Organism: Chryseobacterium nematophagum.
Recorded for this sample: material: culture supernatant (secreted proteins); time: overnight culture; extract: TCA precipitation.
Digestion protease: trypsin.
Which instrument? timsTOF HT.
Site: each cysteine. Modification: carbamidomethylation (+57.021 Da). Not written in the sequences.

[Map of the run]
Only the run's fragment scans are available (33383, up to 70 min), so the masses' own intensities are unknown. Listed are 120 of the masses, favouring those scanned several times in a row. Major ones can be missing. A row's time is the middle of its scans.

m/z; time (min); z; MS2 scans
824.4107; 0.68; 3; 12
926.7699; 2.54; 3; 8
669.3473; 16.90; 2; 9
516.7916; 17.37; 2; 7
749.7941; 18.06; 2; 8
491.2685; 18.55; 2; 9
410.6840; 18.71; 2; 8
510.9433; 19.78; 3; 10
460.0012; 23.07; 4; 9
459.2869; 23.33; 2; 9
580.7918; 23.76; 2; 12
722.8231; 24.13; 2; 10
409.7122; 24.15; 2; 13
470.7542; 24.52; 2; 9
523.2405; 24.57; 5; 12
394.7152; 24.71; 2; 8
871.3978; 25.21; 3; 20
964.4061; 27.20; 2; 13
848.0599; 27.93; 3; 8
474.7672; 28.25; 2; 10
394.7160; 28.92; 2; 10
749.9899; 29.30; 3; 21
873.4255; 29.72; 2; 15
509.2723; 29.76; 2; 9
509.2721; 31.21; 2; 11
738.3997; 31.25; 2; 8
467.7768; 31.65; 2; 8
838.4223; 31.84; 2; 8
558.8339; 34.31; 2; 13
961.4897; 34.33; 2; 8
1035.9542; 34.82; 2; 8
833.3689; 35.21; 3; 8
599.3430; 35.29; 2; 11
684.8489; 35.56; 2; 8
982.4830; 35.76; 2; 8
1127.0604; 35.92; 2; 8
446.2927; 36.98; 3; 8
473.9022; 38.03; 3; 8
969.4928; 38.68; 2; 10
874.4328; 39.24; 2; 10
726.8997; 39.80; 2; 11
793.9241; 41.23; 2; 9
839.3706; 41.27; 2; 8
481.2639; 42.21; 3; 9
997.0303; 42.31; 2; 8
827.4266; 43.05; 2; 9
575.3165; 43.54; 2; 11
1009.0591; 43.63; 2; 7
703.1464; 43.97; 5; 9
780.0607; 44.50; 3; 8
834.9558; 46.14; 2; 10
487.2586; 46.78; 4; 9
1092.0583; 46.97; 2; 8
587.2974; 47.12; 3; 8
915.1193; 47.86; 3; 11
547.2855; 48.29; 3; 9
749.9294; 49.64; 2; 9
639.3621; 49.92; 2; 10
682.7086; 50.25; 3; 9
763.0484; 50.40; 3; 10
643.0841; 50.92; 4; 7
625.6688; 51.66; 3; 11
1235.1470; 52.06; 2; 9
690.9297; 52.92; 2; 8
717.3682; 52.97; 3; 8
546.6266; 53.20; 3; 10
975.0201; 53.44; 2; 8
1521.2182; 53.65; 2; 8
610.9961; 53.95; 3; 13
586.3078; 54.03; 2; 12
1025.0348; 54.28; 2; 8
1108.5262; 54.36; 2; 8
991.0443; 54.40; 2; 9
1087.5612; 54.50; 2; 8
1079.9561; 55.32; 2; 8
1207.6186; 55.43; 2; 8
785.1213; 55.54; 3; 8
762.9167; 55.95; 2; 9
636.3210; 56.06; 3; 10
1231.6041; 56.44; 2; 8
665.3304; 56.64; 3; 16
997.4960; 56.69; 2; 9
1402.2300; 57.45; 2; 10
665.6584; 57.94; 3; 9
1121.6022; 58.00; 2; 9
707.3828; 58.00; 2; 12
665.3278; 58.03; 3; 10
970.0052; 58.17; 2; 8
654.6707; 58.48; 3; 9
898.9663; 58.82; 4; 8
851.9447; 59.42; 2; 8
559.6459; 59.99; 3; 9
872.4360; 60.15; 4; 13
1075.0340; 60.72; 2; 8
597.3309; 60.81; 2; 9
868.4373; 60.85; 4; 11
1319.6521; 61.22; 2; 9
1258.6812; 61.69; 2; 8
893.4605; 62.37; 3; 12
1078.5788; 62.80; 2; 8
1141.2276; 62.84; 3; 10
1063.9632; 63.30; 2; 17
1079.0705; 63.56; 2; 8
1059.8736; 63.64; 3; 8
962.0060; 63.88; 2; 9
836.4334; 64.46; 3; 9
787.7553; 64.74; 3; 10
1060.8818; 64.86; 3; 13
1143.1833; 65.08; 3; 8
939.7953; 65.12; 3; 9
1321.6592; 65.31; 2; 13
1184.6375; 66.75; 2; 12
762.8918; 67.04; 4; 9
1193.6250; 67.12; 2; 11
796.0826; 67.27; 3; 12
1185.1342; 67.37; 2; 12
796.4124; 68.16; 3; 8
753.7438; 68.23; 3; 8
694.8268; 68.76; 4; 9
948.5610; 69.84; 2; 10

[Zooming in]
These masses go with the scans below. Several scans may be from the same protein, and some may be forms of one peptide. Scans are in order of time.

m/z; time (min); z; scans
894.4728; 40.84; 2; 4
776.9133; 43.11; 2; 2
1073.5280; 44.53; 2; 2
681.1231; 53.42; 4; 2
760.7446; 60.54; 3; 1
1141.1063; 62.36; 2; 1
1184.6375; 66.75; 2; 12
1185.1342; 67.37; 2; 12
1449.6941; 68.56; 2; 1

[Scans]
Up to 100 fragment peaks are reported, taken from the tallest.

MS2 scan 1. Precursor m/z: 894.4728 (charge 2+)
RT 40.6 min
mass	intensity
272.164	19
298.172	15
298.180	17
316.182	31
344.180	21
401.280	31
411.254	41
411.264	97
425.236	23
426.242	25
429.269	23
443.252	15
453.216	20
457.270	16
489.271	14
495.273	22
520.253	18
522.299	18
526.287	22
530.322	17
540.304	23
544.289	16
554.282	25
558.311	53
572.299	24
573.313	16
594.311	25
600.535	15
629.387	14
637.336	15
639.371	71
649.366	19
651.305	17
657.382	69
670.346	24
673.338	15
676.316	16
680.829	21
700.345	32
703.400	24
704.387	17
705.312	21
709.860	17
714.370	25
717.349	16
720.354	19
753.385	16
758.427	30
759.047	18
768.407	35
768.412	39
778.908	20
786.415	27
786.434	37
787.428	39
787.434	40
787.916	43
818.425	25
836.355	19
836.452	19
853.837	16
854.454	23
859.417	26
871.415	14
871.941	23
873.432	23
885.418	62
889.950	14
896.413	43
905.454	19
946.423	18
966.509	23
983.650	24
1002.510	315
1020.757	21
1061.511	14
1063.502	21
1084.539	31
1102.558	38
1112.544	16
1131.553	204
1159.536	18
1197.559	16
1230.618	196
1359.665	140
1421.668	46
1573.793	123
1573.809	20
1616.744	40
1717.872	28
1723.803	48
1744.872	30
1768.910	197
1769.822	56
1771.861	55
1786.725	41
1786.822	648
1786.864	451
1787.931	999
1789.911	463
Labelled peaks: no ion series assigned
Peptide matches: unidentified

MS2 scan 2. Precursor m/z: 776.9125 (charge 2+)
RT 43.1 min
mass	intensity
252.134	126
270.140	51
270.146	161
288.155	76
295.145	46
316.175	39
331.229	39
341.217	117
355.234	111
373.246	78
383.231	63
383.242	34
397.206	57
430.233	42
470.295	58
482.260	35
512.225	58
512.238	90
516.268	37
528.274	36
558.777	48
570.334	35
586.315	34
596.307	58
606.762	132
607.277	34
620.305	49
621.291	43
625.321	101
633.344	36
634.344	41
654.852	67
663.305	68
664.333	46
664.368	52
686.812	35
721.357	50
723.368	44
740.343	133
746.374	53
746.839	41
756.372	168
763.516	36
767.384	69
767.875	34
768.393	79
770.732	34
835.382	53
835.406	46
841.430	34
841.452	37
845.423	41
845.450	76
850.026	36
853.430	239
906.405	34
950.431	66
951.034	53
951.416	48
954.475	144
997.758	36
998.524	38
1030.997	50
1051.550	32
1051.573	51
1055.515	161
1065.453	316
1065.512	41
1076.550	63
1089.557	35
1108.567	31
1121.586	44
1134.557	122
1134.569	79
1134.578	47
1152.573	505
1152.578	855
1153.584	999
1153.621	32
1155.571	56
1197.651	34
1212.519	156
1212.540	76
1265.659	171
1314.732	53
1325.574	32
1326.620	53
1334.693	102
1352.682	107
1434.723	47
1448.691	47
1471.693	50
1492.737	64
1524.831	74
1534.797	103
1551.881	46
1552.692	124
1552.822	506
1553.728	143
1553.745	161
Labelled peaks: 270.146 b3-H2O, 288.155 b3, 383.231 b4-H2O, 397.206 y3, 512.238 y4, 528.274 y9 2+, 625.321 y5, 633.344 y11 2+, 740.343 y6, 768.393 precursor-NH3 2+, 835.406 y7-H2O, 853.430 y7, 954.475 y8, 1055.515 y9, 1134.569 y10-H2O, 1152.578 y10, 1153.584 y10 13C, 1265.659 y11, 1334.693 y12-H2O, 1352.682 y12
Peptide matches: {"ISSLPTTLDIN[Deamidated]SYK": "almost certain"}

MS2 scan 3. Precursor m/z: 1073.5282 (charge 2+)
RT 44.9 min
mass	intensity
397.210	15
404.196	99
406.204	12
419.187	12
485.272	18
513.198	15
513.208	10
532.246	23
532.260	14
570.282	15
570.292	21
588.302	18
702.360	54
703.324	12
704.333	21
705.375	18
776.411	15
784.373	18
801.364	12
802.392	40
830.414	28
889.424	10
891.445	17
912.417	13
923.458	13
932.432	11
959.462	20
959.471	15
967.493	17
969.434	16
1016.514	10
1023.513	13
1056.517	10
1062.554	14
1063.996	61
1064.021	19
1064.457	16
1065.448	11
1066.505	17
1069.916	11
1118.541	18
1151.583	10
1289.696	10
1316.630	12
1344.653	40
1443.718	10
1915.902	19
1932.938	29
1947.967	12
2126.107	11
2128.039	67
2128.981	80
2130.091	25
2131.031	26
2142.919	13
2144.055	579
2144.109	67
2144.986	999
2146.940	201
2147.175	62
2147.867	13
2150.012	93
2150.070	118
Labelled peaks: 404.196 y3, 532.260 y4, 570.292 b6-H2O, 588.302 b6, 702.360 y6, 703.324 b7, 784.373 b8-H2O, 802.392 b8, 830.414 y7, 889.424 b9, 923.458 y17 2+, 959.462 y8, 1016.514 y19 2+, 1316.630 b13, 1344.653 y12, 1443.718 y13, 1915.902 y18-NH3, 1932.938 y18
Peptide matches: {"NVSSSLDVSNAIEQGLQPCK": "highly likely"}

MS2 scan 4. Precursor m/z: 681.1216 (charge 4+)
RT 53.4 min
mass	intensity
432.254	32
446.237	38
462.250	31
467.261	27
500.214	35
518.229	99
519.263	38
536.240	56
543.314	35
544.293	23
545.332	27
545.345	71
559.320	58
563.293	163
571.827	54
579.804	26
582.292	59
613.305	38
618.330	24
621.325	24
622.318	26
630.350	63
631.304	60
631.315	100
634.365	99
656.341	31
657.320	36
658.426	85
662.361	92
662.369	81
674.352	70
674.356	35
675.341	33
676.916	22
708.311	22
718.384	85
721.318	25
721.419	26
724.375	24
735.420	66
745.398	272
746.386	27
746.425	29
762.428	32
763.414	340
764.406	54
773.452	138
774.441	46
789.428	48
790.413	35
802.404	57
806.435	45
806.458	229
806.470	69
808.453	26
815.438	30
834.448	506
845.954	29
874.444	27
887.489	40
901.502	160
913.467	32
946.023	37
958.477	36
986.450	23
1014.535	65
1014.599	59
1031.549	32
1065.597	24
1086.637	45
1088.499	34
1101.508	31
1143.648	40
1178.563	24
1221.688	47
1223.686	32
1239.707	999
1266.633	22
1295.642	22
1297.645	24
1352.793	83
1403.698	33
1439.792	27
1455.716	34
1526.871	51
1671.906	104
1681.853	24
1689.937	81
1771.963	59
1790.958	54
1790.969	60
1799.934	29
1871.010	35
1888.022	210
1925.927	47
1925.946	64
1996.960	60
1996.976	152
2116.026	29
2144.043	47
Labelled peaks: 432.254 y3, 462.250 b4, 467.261 int. PGALQ, 536.240 int. PTYSS, 543.314 y9 2+, 545.345 y4, 563.293 b5, 571.827 y10 2+, 582.292 int. PGALQD, 634.365 a6, 658.426 y5, 662.361 b6, 735.420 a7, 745.398 b7-H2O, 746.386 b7-NH3, 763.414 b7, 773.452 y6, 790.413 b15 2+, 806.458 a8, 834.448 b8, 887.489 y16-NH3 2+, 901.502 y7, 1014.535 b10-H2O, 1014.599 y8, 1178.563 b11-NH3, 1221.688 y11-H2O, 1239.707 y11, 1352.793 y12, 1526.871 y14, 1671.906 y15-H2O, 1689.937 y15, 1790.969 y16, 1871.010 y17-NH3, 1888.022 y17
Peptide matches: {"RFTGTVTAPTYSSIPGALQDILKER": "almost certain"}

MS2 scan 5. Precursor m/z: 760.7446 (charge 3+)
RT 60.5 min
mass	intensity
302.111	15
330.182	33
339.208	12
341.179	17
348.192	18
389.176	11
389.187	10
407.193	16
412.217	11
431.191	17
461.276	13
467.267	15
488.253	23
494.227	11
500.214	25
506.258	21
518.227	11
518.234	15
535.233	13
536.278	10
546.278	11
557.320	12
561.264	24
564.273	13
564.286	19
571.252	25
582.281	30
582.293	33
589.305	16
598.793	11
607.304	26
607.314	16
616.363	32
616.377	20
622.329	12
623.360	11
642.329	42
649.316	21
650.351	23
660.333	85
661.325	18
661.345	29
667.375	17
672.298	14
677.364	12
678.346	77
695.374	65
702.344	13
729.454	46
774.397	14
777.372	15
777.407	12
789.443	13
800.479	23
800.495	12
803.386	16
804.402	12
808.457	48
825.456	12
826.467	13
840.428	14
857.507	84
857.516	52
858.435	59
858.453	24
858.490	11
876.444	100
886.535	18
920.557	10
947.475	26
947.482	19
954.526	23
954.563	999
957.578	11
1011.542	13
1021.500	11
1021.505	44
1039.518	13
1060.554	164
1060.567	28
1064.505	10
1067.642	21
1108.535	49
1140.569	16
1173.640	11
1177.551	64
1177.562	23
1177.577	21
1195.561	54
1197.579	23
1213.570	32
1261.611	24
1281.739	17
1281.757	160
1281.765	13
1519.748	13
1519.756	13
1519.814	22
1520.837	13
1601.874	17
Labelled peaks: 389.187 b4-H2O, 407.193 b4, 488.253 b5-H2O, 506.258 b5, 589.305 b6-H2O, 607.304 b6, 616.363 y5, 649.316 int. PTYSSI, 650.351 a7, 660.333 b7-H2O, 678.346 b7, 729.454 y6, 800.495 y7, 857.507 y8, 858.435 b9-H2O, 876.444 b9, 954.563 y9, 1021.500 b10-H2O, 1039.518 b10, 1067.642 y10, 1108.535 b11-H2O, 1195.561 b12-H2O, 1213.570 b12
Peptide matches: {"FTGTVTAPTYSSIPGALQDILK": "almost certain"}

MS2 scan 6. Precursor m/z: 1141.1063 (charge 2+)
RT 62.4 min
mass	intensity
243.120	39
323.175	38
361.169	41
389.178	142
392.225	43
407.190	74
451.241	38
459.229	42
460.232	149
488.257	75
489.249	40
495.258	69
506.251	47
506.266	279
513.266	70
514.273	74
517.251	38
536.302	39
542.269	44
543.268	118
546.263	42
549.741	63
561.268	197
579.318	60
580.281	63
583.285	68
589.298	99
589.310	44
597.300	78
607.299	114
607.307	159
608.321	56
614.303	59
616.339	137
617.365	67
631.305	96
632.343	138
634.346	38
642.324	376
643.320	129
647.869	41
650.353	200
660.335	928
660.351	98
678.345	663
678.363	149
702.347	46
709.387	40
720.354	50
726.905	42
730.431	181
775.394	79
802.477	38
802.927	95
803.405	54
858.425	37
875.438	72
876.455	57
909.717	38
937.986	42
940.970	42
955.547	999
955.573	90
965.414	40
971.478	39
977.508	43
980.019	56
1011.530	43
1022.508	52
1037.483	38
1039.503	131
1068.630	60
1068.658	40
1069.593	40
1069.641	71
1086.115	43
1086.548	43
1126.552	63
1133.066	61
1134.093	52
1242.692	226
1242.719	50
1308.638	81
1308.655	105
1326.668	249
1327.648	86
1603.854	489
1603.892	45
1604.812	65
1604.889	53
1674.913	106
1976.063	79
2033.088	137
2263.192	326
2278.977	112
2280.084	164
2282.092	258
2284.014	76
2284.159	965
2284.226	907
Relative to scan 5, the neutral mass is about 0.99 Da heavier. Shared peaks include that scan's b4, b5, b6, b7, b9 and b10. Shifted by that mass: scan 5's y6 to 730.431, y9 to 955.547, y10 to 1068.630.
Labelled peaks: 389.178 b4-H2O, 407.190 b4, 488.257 b5-H2O, 506.266 b5, 579.318 a6, 589.298 b6-H2O, 607.307 b6, 650.353 a7, 660.335 b7-H2O, 678.345 b7, 730.431 y6, 775.394 b8, 858.425 b9-H2O, 876.455 b9, 955.547 y9, 980.019 y19-NH3 2+, 1039.503 b10, 1068.630 y10, 1069.641 y10 13C, 1126.552 b11, 1242.692 y12, 1308.655 b13-H2O, 1326.668 b13, 1603.854 y15, 1674.913 y16, 1976.063 y19, 2033.088 y20
Peptide matches: {"FTGTVTAPTYSSIPGALQ[Deamidated]DILK": "about even"}

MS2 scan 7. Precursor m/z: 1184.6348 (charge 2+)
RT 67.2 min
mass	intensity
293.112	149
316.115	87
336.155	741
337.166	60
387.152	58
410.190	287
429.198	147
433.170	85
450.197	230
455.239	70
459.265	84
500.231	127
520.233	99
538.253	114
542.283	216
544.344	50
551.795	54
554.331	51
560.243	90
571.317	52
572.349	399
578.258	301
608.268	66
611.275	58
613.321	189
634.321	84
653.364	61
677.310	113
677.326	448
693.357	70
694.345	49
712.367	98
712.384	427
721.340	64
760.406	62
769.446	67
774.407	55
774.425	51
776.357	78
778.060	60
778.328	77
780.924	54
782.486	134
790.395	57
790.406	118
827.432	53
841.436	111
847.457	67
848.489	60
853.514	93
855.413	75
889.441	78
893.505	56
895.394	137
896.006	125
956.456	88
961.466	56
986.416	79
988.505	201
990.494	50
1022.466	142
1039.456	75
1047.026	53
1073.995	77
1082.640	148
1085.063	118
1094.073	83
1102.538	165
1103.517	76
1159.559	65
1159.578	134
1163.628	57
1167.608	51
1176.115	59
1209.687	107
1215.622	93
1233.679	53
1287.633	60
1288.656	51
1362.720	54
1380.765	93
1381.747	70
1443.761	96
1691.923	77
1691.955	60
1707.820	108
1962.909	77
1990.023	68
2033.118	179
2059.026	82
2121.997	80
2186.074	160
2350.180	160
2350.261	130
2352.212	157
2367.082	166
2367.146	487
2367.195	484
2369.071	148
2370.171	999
Labelled peaks: 336.155 y3, 433.170 y4-NH3, 450.197 y4, 459.265 b4, 554.331 b5-H2O, 572.349 b5, 578.258 y5, 653.364 int. PTIVQN, 677.326 y6, 782.486 b7, 790.406 y7, 853.514 b8, 988.505 y9, 1102.538 y10, 1159.578 y11, 1176.115 precursor-NH3 2+, 1209.687 b11, 1287.633 y12, 1362.720 b13-H2O, 1380.765 b13, 1691.923 b16, 1990.023 y19-NH3, 2033.118 b19
Peptide matches: {"FTLPIPLAEVQGNPTIVQNPGY": "almost certain"}

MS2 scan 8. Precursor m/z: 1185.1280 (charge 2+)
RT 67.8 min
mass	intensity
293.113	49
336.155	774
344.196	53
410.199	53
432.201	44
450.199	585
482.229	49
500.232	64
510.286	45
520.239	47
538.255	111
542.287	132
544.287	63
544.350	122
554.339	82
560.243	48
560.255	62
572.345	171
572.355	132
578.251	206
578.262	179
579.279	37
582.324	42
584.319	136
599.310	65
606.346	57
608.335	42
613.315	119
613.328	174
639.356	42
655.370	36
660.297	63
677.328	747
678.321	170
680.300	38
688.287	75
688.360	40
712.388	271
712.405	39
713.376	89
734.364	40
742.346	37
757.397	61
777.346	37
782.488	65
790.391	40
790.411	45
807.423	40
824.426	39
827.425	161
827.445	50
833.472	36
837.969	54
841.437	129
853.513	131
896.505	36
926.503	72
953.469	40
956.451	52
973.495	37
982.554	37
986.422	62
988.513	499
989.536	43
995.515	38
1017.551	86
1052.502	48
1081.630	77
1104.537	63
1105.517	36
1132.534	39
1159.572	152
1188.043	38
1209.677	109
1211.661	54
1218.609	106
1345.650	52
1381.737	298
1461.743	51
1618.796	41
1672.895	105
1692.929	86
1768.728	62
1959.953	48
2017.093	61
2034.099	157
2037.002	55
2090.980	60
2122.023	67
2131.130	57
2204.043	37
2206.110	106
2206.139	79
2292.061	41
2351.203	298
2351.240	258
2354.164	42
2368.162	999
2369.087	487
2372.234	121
Compared with scan 7, the neutral mass is about 0.99 Da heavier. Shared peaks include scan 7's b8, y3, y4, y5, y6, y7, y9 and y11. Moved by the same mass: scan 7's b13 to 1381.737, b16 to 1692.929, b19 to 2034.099.
Labelled peaks: 336.155 y3, 344.196 b3-H2O, 450.199 y4, 544.350 a5, 554.339 b5-H2O, 572.345 b5, 578.262 y5, 660.297 y6-NH3, 677.328 y6, 782.488 b7, 790.411 y7, 853.513 b8, 982.554 b9, 988.513 y9, 1081.630 b10, 1159.572 y11, 1381.737 b13, 1461.743 b14-NH3, 1692.929 b16, 2017.093 b19-NH3, 2034.099 b19, 2131.130 b20
Peptide matches: {"FTLPIPLAEVQ[Deamidated]GNPTIVQNPGY": "highly likely", "FTLPIPLAEVQGN[Deamidated]PTIVQNPGY": "less likely"}
Localization is not certain.

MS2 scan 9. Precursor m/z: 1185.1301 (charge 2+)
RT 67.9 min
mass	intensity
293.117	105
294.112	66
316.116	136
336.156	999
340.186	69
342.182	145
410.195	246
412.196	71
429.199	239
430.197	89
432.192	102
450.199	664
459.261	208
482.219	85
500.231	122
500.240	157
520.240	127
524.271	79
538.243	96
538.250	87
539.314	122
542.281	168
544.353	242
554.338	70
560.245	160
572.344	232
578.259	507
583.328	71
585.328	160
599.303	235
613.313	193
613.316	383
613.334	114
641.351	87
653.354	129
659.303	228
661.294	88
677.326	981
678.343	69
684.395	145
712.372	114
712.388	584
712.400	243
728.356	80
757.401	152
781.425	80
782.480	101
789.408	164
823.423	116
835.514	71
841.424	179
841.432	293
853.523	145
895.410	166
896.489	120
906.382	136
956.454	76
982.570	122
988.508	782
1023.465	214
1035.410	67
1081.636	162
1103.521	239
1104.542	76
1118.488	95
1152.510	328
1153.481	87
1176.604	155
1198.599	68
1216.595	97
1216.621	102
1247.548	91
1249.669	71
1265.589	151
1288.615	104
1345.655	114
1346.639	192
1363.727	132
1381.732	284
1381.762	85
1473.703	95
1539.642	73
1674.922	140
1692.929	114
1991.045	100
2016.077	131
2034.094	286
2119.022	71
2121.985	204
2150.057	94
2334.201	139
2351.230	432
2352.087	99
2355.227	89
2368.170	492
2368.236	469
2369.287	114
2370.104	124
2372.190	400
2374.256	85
The same precursor as scan 8 and at about the same time. Recurring here: that scan's b13, b16, b19, y3, y4, y5, y6 and y9.
Labelled peaks: 336.156 y3, 429.199 int. AEVQ[Deamidated], 432.192 y4-H2O, 450.199 y4, 459.261 b4, 544.353 a5, 554.338 b5-H2O, 572.344 b5, 578.259 y5, 677.326 y6, 782.480 b7, 835.514 b8-H2O, 853.523 b8, 982.570 b9, 988.508 y9, 1081.636 b10, 1176.604 precursor-NH3 2+, 1249.669 b12-H2O, 1288.615 y12, 1363.727 b13-H2O, 1381.732 b13, 1674.922 b16-H2O, 1692.929 b16, 2016.077 b19-H2O, 2034.094 b19
Peptide matches: {"FTLPIPLAEVQ[Deamidated]GNPTIVQNPGY": "about even", "FTLPIPLAEVQGN[Deamidated]PTIVQNPGY": "about even"}
Localization is not certain.

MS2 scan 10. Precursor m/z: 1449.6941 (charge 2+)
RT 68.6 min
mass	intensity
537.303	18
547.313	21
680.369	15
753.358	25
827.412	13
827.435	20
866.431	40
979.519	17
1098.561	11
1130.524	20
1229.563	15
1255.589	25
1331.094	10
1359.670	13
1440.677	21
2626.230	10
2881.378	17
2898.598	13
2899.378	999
Labelled peaks: 537.303 y4, 753.358 b6, 866.431 b7, 979.519 b8, 1098.561 y10, 1359.670 y13, 1440.677 precursor-H2O 2+
Peptide matches: {"LSEM[Oxidation]YLILAECEAFGGNFTGAANYIK": "about even"}

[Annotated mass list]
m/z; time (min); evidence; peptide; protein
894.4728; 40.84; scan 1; unknown; -
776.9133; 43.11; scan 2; ISSLPTTLDIN[Deamidated]SYK; RagB/SusD family nutrient uptake outer membrane protein (A0A3M7LG37)
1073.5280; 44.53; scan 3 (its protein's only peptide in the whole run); NVSSSLDVSNAIEQGLQPCK; Uncharacterized protein (A0A3M7LCM4) (rests on one peptide)
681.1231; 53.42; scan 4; RFTGTVTAPTYSSIPGALQDILKER; RagB/SusD family nutrient uptake outer membrane protein (A0A3M7LG37)
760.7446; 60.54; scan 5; FTGTVTAPTYSSIPGALQDILK; RagB/SusD family nutrient uptake outer membrane protein (A0A3M7LG37)
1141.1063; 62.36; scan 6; FTGTVTAPTYSSIPGALQ[Deamidated]DILK (uncertain); RagB/SusD family nutrient uptake outer membrane protein (A0A3M7LG37), if the peptide is right
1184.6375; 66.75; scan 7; FTLPIPLAEVQGNPTIVQNPGY; RagB/SusD family nutrient uptake outer membrane protein (A0A3M7LG37)
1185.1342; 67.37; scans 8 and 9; FTLPIPLAEVQ[Deamidated]GNPTIVQNPGY (site uncertain); RagB/SusD family nutrient uptake outer membrane protein (A0A3M7LG37)
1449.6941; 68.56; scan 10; LSEM[Oxidation]YLILAECEAFGGNFTGAANYIK (uncertain); RagB/SusD family nutrient uptake outer membrane protein (A0A3M7LG37), if the peptide is right

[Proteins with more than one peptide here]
- Scans 2, 4, 5, 7, 8 and 9: 4 peptides of RagB/SusD family nutrient uptake outer membrane protein (D1632_03600, A0A3M7LG37). These scans cover residues 443-467 and 501-536 of its 536 residues. Scans 6 and 10 may belong here too.